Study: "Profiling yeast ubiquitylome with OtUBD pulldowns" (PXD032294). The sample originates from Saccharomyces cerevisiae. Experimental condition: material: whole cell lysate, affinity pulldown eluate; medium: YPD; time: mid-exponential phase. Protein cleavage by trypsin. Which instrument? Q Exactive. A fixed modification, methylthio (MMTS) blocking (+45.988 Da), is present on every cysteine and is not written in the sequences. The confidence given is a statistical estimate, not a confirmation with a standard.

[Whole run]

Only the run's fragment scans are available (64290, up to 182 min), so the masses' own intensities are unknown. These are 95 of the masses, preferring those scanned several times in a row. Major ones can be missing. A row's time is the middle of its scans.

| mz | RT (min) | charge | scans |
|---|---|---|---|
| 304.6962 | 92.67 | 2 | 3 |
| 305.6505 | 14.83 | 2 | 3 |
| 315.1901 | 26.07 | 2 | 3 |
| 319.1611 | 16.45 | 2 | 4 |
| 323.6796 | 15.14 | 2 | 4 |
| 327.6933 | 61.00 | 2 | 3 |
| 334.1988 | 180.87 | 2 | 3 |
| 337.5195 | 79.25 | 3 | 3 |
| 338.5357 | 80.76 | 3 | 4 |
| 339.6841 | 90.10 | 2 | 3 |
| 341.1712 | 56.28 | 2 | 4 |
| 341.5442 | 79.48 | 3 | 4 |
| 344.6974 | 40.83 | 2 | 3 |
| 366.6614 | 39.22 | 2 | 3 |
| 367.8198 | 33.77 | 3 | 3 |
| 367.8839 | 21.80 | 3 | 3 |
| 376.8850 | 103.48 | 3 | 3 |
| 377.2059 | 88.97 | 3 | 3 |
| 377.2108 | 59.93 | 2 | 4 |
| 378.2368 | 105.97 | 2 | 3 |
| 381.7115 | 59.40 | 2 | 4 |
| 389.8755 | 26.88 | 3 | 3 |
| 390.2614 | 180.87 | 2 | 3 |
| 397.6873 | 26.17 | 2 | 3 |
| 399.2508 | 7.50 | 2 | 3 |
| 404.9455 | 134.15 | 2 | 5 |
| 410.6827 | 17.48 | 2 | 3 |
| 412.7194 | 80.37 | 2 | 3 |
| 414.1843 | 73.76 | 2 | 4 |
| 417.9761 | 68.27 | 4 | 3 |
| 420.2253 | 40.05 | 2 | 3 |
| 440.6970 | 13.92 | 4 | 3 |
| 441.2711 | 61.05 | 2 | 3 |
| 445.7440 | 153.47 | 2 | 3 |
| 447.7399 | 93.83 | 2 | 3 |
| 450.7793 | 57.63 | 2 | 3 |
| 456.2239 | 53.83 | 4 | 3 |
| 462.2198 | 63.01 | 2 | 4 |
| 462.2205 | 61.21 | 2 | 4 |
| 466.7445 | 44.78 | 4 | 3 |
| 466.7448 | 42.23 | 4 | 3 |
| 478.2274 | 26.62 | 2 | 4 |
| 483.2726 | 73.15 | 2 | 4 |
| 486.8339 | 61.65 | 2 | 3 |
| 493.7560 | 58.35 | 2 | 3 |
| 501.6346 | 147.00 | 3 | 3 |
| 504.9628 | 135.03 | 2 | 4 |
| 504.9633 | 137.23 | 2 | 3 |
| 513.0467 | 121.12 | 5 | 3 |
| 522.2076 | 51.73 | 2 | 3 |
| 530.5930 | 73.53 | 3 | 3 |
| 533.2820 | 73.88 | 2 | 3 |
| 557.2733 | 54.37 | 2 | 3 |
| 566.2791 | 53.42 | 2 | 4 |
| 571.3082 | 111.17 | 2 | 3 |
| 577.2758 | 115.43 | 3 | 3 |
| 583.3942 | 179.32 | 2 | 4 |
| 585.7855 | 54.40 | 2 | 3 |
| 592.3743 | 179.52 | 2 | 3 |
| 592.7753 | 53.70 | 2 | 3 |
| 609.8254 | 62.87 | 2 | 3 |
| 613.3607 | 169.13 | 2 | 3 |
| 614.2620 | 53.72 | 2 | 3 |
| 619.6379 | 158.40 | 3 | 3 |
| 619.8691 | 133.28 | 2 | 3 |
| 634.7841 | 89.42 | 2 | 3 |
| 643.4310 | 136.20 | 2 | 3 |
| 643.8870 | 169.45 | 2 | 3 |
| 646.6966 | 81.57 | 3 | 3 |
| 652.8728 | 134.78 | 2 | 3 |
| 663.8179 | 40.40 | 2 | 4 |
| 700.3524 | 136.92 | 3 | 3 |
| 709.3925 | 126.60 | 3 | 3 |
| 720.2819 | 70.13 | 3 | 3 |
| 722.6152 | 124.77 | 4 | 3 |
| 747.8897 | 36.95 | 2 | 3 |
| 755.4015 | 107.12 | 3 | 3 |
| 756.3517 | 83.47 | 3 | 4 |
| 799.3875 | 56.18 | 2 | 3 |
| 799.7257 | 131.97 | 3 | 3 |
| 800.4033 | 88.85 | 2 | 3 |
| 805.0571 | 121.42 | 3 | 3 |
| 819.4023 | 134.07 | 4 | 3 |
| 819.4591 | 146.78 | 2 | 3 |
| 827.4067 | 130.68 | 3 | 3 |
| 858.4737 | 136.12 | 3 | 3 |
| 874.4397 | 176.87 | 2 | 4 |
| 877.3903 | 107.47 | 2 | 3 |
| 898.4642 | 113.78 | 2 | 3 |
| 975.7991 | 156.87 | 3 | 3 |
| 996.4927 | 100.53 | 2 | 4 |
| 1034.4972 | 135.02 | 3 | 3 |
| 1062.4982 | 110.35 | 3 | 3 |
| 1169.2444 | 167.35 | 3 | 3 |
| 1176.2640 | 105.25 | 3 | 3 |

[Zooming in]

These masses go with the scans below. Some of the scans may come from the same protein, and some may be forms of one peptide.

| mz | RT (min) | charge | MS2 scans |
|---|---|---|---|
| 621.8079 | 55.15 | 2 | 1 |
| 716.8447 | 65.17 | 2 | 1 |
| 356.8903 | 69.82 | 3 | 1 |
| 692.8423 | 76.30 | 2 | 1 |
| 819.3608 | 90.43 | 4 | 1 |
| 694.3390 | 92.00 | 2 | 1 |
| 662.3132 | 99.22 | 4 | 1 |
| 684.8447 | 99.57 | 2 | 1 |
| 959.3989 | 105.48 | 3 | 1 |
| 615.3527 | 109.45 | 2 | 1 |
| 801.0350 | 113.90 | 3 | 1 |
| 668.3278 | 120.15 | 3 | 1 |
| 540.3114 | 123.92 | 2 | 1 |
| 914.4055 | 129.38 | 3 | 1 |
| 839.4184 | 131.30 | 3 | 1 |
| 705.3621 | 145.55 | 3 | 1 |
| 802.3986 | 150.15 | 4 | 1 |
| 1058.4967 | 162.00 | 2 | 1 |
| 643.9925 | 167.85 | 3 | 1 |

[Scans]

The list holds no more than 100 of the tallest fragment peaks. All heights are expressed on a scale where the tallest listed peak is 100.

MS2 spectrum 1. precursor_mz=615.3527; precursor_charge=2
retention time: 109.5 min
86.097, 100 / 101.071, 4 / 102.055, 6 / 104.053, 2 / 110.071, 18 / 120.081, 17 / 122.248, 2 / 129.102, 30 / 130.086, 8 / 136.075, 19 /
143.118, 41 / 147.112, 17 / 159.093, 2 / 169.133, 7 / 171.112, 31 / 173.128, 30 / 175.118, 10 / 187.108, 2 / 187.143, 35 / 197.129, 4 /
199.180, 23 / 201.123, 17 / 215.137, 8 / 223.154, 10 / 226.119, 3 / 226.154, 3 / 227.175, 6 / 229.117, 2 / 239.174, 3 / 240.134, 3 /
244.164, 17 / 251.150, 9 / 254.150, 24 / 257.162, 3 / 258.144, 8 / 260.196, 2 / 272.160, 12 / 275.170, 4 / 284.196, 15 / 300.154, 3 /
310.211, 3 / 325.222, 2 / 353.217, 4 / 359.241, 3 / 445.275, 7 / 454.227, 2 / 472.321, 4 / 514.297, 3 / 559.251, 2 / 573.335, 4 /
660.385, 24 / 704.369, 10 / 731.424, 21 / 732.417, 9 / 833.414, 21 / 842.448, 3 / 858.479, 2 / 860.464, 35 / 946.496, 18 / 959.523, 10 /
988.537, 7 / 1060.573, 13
Peptide: GLIIEMQGIQK (confidence 99%)
Peak labels:
ion	m/z
y1	147.112
y2	275.170
y4	445.275
y5	573.335
y6	704.369
y7	833.414
y8	946.496
b2	171.112
b3	284.196
b8	842.448
y1-H2O	129.102
y1-NH3	130.086
y2-NH3	258.144
a2	143.118
immonium L/I	86.097
immonium Q	101.071
immonium E	102.055
immonium M	104.053

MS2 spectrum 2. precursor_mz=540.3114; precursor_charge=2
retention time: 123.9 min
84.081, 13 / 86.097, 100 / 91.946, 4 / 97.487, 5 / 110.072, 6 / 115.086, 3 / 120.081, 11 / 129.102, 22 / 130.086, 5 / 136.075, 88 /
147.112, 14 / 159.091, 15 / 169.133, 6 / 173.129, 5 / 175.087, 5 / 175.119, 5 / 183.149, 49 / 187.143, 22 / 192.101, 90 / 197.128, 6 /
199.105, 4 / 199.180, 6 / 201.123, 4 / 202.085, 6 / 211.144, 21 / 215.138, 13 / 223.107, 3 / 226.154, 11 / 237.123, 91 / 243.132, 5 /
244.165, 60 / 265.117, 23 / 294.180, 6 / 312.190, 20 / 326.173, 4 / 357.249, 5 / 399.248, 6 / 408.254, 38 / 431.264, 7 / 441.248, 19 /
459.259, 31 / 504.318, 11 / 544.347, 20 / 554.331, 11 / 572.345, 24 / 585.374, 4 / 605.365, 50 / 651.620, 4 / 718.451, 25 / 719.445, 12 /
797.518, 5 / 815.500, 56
Peptide: YTPLTFLPK (confidence 99%)
Peak labels:
ion	m/z
y1	147.112
y2	244.165
y3	357.249
y4	504.318
y5	605.365
y6	718.451
y7	815.500
y7++	408.254
b2	265.117
y1-H2O	129.102
y1-NH3	130.086
y2-H2O	226.154
y5-H2O++	294.180
y7-H2O++	399.248
a2	237.123
PL-CO internal	183.149
LT-CO internal	187.143
LT-H2O internal	197.128
TP internal	199.105
PL internal	211.144
LT internal	215.138
TPL internal	312.190
PLTF internal	459.259
PLTFL internal	572.345
immonium K-NH3	84.081
immonium L/I	86.097
immonium F	120.081
immonium Y	136.075

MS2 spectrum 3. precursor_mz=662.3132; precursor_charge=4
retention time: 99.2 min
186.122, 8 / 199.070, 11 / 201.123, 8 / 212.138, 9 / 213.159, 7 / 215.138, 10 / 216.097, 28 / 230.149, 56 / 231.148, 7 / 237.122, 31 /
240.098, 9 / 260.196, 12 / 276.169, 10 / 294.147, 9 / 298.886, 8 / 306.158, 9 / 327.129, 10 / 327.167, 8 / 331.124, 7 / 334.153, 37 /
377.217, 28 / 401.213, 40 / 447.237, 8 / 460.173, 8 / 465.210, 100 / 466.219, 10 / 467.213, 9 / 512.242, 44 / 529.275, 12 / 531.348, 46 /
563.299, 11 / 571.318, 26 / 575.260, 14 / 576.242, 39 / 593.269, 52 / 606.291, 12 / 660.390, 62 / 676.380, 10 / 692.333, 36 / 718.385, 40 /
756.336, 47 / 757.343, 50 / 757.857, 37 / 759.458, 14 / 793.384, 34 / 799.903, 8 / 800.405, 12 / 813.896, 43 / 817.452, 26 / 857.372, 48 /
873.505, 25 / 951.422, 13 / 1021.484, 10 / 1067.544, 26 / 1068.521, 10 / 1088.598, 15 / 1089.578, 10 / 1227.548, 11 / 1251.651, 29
Peptide: TKFWIESEGPHSNLYTYQGNM[+15.9949]K (confidence 99%)
Peak labels:
ion	m/z
y2	294.147
y4	465.210
y5	593.269
y6	756.336
y7	857.372
b2	230.149
b3	377.217
b4	563.299
b5	676.380
b8	1021.484
b14++	813.896
y4-CH4SO	401.213
y5-NH3	576.242
y6-CH4SO	692.333
y7-CH4SO	793.384
b2-H2O	212.138
FWI internal	447.237

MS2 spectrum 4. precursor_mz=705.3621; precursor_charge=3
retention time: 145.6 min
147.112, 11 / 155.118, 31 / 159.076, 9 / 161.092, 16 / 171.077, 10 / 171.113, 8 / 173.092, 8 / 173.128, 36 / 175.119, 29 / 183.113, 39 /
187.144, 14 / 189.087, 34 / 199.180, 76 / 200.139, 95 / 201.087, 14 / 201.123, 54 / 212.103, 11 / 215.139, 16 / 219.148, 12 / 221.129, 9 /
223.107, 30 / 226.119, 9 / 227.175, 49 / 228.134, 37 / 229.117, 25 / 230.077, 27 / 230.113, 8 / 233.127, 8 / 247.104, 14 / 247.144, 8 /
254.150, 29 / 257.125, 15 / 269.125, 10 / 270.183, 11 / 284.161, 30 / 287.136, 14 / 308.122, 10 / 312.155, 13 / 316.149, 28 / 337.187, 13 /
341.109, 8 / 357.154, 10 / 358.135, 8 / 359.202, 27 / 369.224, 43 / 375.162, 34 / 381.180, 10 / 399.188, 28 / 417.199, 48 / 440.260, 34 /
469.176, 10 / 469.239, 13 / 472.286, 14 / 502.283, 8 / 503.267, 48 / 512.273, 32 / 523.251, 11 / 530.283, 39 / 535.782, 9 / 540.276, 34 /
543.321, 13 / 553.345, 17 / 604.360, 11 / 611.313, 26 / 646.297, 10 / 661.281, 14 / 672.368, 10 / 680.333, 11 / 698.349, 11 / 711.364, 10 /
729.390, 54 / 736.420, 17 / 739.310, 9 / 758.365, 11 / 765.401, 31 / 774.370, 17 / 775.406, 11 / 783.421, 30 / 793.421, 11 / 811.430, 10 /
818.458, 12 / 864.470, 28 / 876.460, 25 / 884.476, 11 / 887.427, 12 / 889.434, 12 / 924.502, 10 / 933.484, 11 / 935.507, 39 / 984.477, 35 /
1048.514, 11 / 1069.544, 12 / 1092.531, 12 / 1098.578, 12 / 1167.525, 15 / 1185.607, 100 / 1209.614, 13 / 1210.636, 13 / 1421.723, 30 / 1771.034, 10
Peptide: TSLDLPGVTNAASLIGTQQNN (confidence 99%)
Peak labels:
ion	m/z
y2	247.104
y3	375.162
y6	661.281
y7	774.370
b2	189.087
b4	417.199
b5	530.283
b8	783.421
b9	884.476
b11	1069.544
y2-NH3	230.077
y3-H2O	357.154
y3-NH3	358.135
b2-H2O	171.077
b3-H2O	284.161
b4-H2O	399.188
b5-H2O	512.273
b8-H2O	765.401
b13-H2O	1209.614
a2	161.092
a5	502.283
AAS-H2O internal	212.103
AAS internal	230.113
PGV internal	254.150
NAA internal	257.125
TNA-H2O internal	269.125
TNA internal	287.136
SLD internal	316.149
PGVTN internal	469.239
PGVTNA internal	540.276

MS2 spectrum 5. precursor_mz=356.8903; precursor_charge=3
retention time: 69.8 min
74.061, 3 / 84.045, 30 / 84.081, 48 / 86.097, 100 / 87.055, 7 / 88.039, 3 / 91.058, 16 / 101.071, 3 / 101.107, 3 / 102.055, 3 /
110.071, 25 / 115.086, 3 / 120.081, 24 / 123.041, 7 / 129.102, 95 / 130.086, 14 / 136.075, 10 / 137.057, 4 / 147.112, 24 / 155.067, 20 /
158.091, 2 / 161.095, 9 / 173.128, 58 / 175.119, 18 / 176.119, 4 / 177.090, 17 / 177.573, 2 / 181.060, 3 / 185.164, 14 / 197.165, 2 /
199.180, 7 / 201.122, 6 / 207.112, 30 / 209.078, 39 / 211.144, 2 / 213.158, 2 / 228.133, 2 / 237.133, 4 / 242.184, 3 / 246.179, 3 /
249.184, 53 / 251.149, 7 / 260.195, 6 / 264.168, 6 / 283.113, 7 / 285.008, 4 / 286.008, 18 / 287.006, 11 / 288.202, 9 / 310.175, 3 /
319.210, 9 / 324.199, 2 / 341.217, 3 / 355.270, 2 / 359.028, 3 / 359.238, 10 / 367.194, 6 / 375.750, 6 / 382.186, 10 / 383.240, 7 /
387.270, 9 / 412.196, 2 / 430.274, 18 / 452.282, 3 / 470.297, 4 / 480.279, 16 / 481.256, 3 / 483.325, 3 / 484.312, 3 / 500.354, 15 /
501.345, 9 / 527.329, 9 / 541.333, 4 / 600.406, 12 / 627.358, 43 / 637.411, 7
Peptide: SLLKPFHVK (confidence 50%); other (confidence 50%)
Peak labels:
ion	m/z
y1	147.112
y1++	74.061
y2	246.179
y3	383.240
y5	627.358
b2	201.122
y1-H2O	129.102
y1-NH3	130.086
a2	173.128
LLK internal	355.270
PFH internal	382.186
PFHV internal	481.256
immonium K-NH3	84.081
immonium L/I	86.097
immonium K	101.107
immonium H	110.071
immonium F	120.081

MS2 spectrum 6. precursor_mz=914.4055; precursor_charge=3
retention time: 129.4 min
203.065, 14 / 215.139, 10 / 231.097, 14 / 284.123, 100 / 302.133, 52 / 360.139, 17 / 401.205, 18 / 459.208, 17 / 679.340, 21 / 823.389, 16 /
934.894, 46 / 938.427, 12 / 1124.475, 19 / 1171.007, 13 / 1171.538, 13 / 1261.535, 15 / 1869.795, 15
Peptide: DSVVTEEIPMTFMHGEDGSPSGYQK (confidence 90%)
Peak labels:
ion	m/z
y6	679.340
y8	823.389
y9	938.427
y11	1124.475
y12	1261.535
y17++	934.894
y21++	1171.007
b2	203.065
b3	302.133
b4	401.205
b3-H2O	284.123
TE internal	231.097
TEE internal	360.139
VTEE internal	459.208

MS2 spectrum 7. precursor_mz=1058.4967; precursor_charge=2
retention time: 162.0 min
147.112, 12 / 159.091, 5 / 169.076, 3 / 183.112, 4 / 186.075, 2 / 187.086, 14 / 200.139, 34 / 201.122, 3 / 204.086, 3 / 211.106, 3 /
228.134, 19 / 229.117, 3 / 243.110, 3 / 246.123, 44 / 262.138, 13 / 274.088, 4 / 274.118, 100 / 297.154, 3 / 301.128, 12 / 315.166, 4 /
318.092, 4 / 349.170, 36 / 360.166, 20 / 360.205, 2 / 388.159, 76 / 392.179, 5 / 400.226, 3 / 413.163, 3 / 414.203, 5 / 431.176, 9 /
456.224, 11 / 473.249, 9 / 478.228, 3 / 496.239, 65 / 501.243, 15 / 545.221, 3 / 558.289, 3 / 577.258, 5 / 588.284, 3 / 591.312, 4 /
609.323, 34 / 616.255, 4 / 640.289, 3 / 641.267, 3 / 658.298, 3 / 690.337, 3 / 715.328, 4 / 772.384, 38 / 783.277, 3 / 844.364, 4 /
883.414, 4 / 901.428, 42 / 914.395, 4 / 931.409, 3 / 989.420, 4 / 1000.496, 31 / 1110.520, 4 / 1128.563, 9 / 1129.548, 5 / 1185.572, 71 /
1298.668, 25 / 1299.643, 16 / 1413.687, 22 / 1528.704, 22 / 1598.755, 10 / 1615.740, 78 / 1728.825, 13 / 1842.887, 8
Peptide: SWNISDDLGQVEYIFSDK (confidence 99%)
Peak labels:
ion	m/z
y1	147.112
y2	262.138
y3	349.170
y4	496.239
y5	609.323
y6	772.384
y7	901.428
y8	1000.496
y9	1128.563
y10	1185.572
y11	1298.668
y12	1413.687
y13	1528.704
y14	1615.740
y15	1728.825
b2	274.118
b3	388.159
b4	501.243
b8	931.409
y4-H2O	478.228
y5-H2O	591.312
y7-H2O	883.414
b8-NH3	914.395
a2	246.123
a3	360.166
a4	473.249
IS-H2O internal	183.112
NI-CO internal	200.139
IS internal	201.122
NI internal	228.134
DL internal	229.117
NIS-H2O internal	297.154
WN internal	301.128
NIS internal	315.166
SDD internal	318.092
VEY internal	392.179
ISDD internal	431.176
immonium W	159.091

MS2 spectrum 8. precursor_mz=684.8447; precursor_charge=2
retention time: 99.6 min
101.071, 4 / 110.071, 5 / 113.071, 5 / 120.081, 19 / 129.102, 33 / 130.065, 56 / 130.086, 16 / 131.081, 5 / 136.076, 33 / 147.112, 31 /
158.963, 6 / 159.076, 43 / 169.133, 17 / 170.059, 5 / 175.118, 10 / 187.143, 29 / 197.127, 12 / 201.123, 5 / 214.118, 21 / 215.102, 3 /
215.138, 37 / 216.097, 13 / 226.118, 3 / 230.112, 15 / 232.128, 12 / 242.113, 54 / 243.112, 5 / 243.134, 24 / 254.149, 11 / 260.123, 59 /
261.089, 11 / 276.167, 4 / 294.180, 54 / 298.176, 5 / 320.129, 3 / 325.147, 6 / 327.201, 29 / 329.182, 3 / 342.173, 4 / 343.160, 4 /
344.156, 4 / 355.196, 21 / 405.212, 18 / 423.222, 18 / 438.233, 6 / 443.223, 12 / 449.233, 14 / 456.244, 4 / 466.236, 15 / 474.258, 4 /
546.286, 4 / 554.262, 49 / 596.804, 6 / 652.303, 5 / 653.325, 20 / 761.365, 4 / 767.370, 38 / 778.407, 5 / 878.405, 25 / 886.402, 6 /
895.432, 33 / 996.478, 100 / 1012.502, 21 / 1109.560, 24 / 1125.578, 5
Peptide: TGTLTQNVMEFK (confidence 99%)
Peak labels:
ion	m/z
y1	147.112
y2	294.180
y3	423.222
y4	554.262
y5	653.325
y6	767.370
y7	895.432
y8	996.478
y9	1109.560
b2	159.076
b3	260.123
b5	474.258
y1-H2O	129.102
y1-NH3	130.086
y2-H2O	276.167
y3-H2O	405.212
y7-NH3	878.405
y10-H2O++	596.804
b3-H2O	242.113
b4-H2O	355.196
b5-H2O	456.244
a2	131.081
a3	232.128
TL-CO internal	187.143
TL-H2O internal	197.127
NV internal	214.118
TL internal	215.138
TQ internal	230.112
ME internal	261.089
QNV internal	342.173
TQN internal	344.156
TQNV internal	443.223
immonium Q	101.071
immonium F	120.081

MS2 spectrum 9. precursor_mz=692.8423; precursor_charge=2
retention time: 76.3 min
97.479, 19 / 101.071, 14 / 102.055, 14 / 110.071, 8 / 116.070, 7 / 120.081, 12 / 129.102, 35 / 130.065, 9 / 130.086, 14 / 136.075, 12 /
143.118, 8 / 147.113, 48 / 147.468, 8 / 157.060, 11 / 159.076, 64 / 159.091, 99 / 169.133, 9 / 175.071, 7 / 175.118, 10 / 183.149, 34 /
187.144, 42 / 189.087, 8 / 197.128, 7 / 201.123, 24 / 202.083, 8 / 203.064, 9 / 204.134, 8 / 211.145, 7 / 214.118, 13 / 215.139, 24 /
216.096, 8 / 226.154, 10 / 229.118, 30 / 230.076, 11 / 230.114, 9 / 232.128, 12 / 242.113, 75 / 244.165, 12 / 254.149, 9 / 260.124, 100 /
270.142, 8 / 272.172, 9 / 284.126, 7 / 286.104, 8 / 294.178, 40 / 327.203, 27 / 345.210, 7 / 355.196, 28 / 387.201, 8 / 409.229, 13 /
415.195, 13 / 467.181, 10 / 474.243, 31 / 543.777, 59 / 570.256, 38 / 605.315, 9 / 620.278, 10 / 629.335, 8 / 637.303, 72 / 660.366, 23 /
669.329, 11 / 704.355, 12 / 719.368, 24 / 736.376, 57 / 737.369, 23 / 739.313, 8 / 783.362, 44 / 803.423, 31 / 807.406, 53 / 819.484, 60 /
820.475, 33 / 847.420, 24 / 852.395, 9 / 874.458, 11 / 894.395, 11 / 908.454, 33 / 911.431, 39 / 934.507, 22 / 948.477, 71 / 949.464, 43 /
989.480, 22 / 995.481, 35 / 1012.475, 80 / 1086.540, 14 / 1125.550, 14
Against scan 8, this peptide measures about 16.00 Da heavier. Recurring here: scan 8's b2, b3, y1 and y2. Shifted by that mass: scan 8's y4 to 570.256, y5 to 669.329, y6 to 783.362, y7 to 911.431, y8 to 1012.475.
Peptide: TGTLTQNVM[+15.9949]EFK (confidence 99%)
Peak labels:
ion	m/z
y1	147.113
y2	294.178
y4	570.256
y5	669.329
y6	783.362
y7	911.431
y8	1012.475
y9	1125.550
b2	159.076
b3	260.124
y1-H2O	129.102
y1-NH3	130.086
y6-CH4SO	719.368
y7-NH3	894.395
y8-CH4SO	948.477
b3-H2O	242.113
b4-H2O	355.196
a3	232.128
immonium Q	101.071
immonium E	102.055
immonium F	120.081

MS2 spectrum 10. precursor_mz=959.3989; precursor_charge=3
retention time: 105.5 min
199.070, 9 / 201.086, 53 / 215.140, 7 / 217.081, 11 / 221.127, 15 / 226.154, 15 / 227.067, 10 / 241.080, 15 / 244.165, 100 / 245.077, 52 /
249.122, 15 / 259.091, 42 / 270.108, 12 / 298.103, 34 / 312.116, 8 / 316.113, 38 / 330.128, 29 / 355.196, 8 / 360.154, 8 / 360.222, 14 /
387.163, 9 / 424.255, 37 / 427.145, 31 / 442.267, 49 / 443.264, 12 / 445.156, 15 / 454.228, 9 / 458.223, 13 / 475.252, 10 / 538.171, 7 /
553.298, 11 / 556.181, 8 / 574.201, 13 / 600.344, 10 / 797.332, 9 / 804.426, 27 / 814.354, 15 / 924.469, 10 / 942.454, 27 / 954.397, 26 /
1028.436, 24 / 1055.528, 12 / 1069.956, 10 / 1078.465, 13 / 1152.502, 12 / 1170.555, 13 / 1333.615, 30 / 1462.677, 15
Peptide: EDAEEFTFNDDTEYDNHSFQPTPK (confidence 99%)
Peak labels:
ion	m/z
y2	244.165
y4	442.267
y7	804.426
y9	1055.528
y10	1170.555
y11	1333.615
y12	1462.677
y16++	954.397
y18++	1078.465
b2	245.077
b3	316.113
b4	445.156
b5	574.201
y2-H2O	226.154
y4-H2O	424.255
y5-NH3	553.298
y8-NH3	924.469
y18-NH3++	1069.956
b2-H2O	227.067
b3-H2O	298.103
b4-H2O	427.145
a2	217.081
AE internal	201.086
FT-CO internal	221.127
EE-H2O internal	241.080
FT internal	249.122
EE internal	259.091
AEE-H2O internal	312.116
AEE internal	330.128

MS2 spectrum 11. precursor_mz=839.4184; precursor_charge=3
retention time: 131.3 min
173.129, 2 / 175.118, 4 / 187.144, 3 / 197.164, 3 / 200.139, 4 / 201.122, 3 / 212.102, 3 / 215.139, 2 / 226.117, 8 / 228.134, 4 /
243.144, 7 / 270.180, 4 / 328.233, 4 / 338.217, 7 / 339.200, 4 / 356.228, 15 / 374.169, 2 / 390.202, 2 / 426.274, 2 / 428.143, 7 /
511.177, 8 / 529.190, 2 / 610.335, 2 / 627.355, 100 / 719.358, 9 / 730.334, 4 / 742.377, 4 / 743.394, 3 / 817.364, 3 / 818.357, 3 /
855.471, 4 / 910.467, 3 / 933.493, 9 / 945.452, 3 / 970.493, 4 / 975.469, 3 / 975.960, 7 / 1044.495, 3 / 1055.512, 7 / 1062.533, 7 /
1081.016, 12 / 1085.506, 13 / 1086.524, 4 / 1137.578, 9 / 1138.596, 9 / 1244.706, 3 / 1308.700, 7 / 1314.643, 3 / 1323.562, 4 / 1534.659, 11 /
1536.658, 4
Peptide: KNIPNPFEDFTKDDIDPGAINR (confidence 99%)
Peak labels:
ion	m/z
y1	175.118
y6	627.355
y7	742.377
y8	855.471
y9	970.493
y10	1085.506
y12	1314.643
y17++	975.469
y19++	1081.016
y20++	1137.578
b2	243.144
b3	356.228
b9	1055.512
b16++	945.452
y6-NH3	610.335
b2-NH3	226.117
b3-H2O	338.217
b3-NH3	339.200
a3	328.233
NI-CO internal	200.139
PN internal	212.102
NI internal	228.134
PFE internal	374.169

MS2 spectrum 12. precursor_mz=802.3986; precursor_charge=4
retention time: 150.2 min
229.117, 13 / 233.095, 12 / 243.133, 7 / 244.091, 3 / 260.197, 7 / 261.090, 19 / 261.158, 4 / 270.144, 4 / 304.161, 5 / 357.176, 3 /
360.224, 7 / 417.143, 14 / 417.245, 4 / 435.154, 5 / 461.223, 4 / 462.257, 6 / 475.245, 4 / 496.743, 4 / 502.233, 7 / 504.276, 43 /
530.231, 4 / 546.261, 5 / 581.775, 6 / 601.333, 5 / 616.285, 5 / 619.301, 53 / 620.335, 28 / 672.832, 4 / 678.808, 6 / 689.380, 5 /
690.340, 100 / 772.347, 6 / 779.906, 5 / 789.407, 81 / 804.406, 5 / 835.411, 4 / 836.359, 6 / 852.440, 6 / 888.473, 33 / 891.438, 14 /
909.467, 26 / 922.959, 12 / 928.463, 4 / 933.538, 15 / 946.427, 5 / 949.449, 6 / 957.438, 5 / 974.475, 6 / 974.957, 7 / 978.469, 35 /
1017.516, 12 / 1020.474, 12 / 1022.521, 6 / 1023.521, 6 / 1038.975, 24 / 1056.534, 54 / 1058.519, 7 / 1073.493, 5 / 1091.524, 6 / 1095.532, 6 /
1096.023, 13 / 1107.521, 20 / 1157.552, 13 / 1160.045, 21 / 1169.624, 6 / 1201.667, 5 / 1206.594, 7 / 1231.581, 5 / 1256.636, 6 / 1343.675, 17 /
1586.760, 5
Peptide: WNEKYDIAAASLANREDELEVVADSIER (confidence 99%)
Peak labels:
ion	m/z
y2	304.161
y3	417.245
y4	504.276
y5	619.301
y6	690.340
y7	789.407
y8	888.473
y9	1017.516
y16++	922.959
y19++	1058.519
b6	836.359
b7	949.449
b8	1020.474
b9	1091.524
b9++	546.261
b10++	581.775
b15++	852.440
b17++	974.475
b18++	1038.975
b19++	1095.532
b20++	1160.045
b8-NH3++	502.233
b9-H2O	1073.493
b11-H2O	1231.581
b11-H2O++	616.285
b12-H2O++	672.832
DI internal	229.117
EL internal	243.133
NE internal	244.091

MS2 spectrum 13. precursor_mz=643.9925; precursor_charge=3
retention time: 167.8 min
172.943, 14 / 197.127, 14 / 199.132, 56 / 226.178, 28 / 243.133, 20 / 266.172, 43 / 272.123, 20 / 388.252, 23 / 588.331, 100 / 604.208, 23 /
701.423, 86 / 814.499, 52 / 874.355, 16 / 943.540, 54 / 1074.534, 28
Peptide: LQDGVPDCIELLAEAGIK (confidence 90%)
Peak labels:
ion	m/z
y4	388.252
y6	588.331
y7	701.423
y8	814.499
y9	943.540
VP internal	197.127
IE internal	243.133
DGV internal	272.123
PDCIE internal	604.208

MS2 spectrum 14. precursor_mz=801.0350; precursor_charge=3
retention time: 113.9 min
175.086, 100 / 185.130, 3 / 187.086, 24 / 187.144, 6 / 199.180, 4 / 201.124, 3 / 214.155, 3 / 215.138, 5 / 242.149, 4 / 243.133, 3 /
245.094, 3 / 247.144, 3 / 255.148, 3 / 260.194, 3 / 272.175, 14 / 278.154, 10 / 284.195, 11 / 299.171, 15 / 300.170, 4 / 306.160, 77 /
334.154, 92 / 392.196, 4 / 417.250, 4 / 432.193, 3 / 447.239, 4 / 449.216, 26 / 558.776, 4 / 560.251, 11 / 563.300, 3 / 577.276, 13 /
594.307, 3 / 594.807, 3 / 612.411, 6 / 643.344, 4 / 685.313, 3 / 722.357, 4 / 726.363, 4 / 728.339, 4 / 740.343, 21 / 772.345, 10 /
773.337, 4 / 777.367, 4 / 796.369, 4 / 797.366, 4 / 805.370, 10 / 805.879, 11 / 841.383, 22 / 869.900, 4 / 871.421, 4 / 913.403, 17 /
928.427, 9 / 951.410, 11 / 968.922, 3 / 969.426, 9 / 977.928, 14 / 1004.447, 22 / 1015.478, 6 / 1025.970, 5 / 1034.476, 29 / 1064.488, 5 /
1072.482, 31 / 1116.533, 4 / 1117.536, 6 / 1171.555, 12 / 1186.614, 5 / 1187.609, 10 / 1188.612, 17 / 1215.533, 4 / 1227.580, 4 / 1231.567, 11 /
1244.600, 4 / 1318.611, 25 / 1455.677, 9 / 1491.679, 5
Peptide: FWIESEGPHSNLYTYQGNMK (confidence 99%)
Peak labels:
ion	m/z
y2	278.154
y3	392.196
y4	449.216
y5	577.276
y6	740.343
y7	841.383
y8	1004.447
y9	1117.536
y10	1231.567
y11	1318.611
y12	1455.677
y12++	728.339
y14++	805.370
y15++	869.900
y16++	913.403
y17++	977.928
y18++	1034.476
b2	334.154
b3	447.239
y4-NH3	432.193
y5-NH3	560.251
y14-H2O++	796.369
y17-H2O++	968.922
y17-NH3++	969.426
y18-NH3++	1025.970
b8-H2O	928.427
b13-NH3++	772.345
a2	306.160
IE-CO internal	215.138
IE internal	243.133
WI-CO internal	272.175
WI internal	300.170

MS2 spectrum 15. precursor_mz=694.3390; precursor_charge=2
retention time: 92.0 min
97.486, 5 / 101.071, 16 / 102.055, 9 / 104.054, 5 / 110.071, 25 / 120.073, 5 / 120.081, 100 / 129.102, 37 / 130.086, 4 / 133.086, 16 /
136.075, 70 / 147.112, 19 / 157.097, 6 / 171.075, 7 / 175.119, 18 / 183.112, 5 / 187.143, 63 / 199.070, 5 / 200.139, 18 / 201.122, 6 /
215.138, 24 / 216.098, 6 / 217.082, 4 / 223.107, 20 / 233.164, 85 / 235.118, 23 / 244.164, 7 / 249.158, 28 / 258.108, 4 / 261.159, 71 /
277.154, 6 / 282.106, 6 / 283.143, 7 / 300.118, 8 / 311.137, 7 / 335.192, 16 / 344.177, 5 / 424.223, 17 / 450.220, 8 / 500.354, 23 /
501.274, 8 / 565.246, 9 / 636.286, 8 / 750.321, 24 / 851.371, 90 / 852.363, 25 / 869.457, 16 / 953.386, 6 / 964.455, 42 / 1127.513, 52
Peptide: LFYITNADDSTK (confidence 99%)
Peak labels:
ion	m/z
y1	147.112
y3	335.192
y4	450.220
y5	565.246
y6	636.286
y7	750.321
y8	851.371
y9	964.455
y10	1127.513
b2	261.159
b3	424.223
y1-H2O	129.102
y1-NH3	130.086
a2	233.164
IT-CO internal	187.143
IT internal	215.138
TN internal	216.098
YI-CO internal	249.158
YI internal	277.154
FY-CO internal	283.143
FY internal	311.137
immonium F	120.081
immonium Y	136.075

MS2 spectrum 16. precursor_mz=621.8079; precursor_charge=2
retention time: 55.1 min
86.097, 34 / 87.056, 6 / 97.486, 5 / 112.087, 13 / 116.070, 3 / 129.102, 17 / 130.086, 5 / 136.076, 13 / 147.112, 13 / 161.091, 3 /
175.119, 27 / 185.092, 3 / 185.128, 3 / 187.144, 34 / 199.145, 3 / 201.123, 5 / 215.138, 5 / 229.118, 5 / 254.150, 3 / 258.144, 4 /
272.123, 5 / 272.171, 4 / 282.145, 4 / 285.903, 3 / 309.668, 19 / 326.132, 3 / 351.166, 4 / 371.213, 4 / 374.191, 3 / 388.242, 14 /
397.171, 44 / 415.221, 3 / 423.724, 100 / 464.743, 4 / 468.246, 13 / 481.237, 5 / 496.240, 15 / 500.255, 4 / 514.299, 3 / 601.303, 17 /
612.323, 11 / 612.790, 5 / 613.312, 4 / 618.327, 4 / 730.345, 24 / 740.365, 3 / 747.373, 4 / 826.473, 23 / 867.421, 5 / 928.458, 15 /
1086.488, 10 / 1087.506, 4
Peptide: [-17.0265]-QGIDVETEGRR (confidence 99%)
Peak labels:
ion	m/z
y1	175.119
y3	388.242
y5	618.327
y5++	309.668
y6	747.373
y6++	374.191
y7++	423.724
y8++	481.237
b3	282.145
b4	397.171
b5	496.240
y3-NH3	371.213
y4-NH3	500.255
y5-NH3	601.303
y6-NH3	730.345
a3	254.150
a5	468.246
ID-CO internal	201.123
ID internal	229.118
immonium L/I	86.097
immonium R-NH3	112.087

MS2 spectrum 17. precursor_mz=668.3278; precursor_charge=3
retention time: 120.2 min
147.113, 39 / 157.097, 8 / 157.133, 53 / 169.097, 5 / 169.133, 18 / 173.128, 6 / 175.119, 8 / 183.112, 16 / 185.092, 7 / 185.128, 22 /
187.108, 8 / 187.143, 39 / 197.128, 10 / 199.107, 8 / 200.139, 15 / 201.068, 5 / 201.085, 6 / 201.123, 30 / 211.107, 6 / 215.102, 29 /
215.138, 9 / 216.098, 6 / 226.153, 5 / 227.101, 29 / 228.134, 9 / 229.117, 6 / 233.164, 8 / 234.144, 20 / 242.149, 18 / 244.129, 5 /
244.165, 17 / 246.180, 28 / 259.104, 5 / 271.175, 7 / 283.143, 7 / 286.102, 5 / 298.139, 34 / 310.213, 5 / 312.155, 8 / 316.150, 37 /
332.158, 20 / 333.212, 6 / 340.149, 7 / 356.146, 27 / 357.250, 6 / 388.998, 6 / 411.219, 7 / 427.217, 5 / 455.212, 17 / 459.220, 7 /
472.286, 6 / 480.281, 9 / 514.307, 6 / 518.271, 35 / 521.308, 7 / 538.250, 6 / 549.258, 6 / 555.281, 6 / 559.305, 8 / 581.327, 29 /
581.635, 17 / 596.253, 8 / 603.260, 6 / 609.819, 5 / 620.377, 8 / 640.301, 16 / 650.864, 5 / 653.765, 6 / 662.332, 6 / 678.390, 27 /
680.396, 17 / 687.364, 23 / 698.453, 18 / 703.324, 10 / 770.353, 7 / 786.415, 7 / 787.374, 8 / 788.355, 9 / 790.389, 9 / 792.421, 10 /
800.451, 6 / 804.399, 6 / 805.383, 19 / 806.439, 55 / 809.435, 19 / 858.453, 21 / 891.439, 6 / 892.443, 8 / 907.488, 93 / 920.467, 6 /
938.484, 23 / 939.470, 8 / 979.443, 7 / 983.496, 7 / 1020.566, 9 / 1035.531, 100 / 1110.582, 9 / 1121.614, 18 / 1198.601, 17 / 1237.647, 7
Peptide: ALSGNSQFYPEEVTFVSK (confidence 99%)
Peak labels:
ion	m/z
y1	147.113
y2	234.144
y3	333.212
y4	480.281
y5	581.327
y6	680.396
y7	809.435
y8	938.484
y9	1035.531
y9++	518.271
y10	1198.601
b2	185.128
b8	805.383
y8-H2O	920.467
b7-H2O	640.301
b8-H2O	787.374
b8-NH3	788.355
a2	157.133
a3	244.165
SGN internal	259.104
PEE internal	356.146
PEEV internal	455.212
PEEVTF internal	703.324

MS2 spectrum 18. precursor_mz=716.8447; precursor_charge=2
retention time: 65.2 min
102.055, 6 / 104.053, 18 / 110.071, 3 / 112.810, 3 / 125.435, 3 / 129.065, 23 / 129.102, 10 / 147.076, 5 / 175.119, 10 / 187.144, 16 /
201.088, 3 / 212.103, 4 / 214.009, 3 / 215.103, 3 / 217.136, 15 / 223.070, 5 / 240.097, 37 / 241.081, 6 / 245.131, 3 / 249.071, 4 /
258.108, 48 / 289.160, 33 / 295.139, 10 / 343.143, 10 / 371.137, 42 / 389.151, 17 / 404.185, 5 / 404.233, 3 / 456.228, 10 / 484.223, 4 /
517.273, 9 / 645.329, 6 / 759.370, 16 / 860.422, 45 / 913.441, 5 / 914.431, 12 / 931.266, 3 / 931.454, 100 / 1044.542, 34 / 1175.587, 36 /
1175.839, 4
Peptide: EQMIATNQLDNR (confidence 99%)
Peak labels:
ion	m/z
y1	175.119
y2	289.160
y3	404.185
y4	517.273
y5	645.329
y6	759.370
y7	860.422
y8	931.454
y9	1044.542
y10	1175.587
b2	258.108
b3	389.151
y8-H2O	913.441
y8-NH3	914.431
b2-H2O	240.097
b2-NH3	241.081
b3-H2O	371.137
b4-H2O	484.223
a1	102.055
MI-CO internal	217.136
MI internal	245.131
immonium M	104.053

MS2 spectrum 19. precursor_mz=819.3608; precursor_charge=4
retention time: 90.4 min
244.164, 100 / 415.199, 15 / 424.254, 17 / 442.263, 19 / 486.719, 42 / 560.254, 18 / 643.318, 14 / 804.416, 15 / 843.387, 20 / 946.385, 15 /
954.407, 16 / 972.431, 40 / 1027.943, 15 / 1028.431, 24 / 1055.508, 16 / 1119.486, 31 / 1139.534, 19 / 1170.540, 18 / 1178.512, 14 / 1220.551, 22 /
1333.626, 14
Compared with scan 10, the neutral mass is about 398.24 Da heavier. The peaks in common include scan 10's y2, y4, y7, y9, y10, y11 and y16++. Shifted by that mass: scan 10's b2 to 643.318 (b5 here), b4 to 843.387 (b7 here), b5 to 972.431 (b8 here).
Peptide: NKREDAEEFTFNDDTEYDNHSFQPTPK (confidence 90%)
Peak labels:
ion	m/z
y2	244.164
y4	442.263
y7	804.416
y9	1055.508
y10	1170.540
y11	1333.626
y16++	954.407
y17++	1027.943
b5	643.318
b7	843.387
b8	972.431
b8++	486.719
b9	1119.486
b9++	560.254
b10	1220.551
y4-H2O	424.254

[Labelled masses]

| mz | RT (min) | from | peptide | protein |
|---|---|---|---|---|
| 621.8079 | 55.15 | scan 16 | [-17.0265]-QGIDVETEGRR | DNF1 |
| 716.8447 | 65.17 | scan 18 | EQMIATNQLDNR | DNF1 |
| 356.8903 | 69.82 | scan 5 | SLLKPFHVK (only a guess) | SIR3, if the peptide is right |
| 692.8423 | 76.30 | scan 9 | TGTLTQNVM[+15.9949]EFK | DNF1 (or a close relative) |
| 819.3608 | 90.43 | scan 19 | NKREDAEEFTFNDDTEYDNHSFQPTPK | DNF1 |
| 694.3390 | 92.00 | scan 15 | LFYITNADDSTK | SIR3 |
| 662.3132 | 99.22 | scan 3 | TKFWIESEGPHSNLYTYQGNM[+15.9949]K | DNF1 |
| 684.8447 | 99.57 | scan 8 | TGTLTQNVMEFK | DNF1 (or a close relative) |
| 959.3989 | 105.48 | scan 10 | EDAEEFTFNDDTEYDNHSFQPTPK | DNF1 |
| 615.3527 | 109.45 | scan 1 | GLIIEMQGIQK | DNF1 |
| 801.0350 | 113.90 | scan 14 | FWIESEGPHSNLYTYQGNMK | DNF1 |
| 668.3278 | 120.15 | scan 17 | ALSGNSQFYPEEVTFVSK | DNF1 |
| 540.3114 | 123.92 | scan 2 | YTPLTFLPK | DNF1 |
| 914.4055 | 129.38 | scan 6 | DSVVTEEIPMTFMHGEDGSPSGYQK | DNF1 |
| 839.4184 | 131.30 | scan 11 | KNIPNPFEDFTKDDIDPGAINR | DNF1 |
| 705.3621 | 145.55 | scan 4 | TSLDLPGVTNAASLIGTQQNN | DNF1 |
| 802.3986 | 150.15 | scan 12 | WNEKYDIAAASLANREDELEVVADSIER | DNF1 |
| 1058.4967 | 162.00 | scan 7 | SWNISDDLGQVEYIFSDK | DNF1 |
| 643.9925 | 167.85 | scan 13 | LQDGVPDCIELLAEAGIK | DNF1 |

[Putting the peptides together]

- Scans 1, 2, 3, 4, 6, 7, 8, 9, 10, 11, 12, 13, 14, 16, 17, 18 and 19: 16 peptides of Phospholipid-transporting ATPase DNF1 (DNF1, P32660). These scans cover residues 61-87, 142-163, 201-209, 465-486, 651-680, 704-714, 732-749, 822-832, 926-953, 967-984, 1465-1489, 1532-1543 and 1551-1571 of its 1571 residues. 1 of the peptides could also come from a close relative.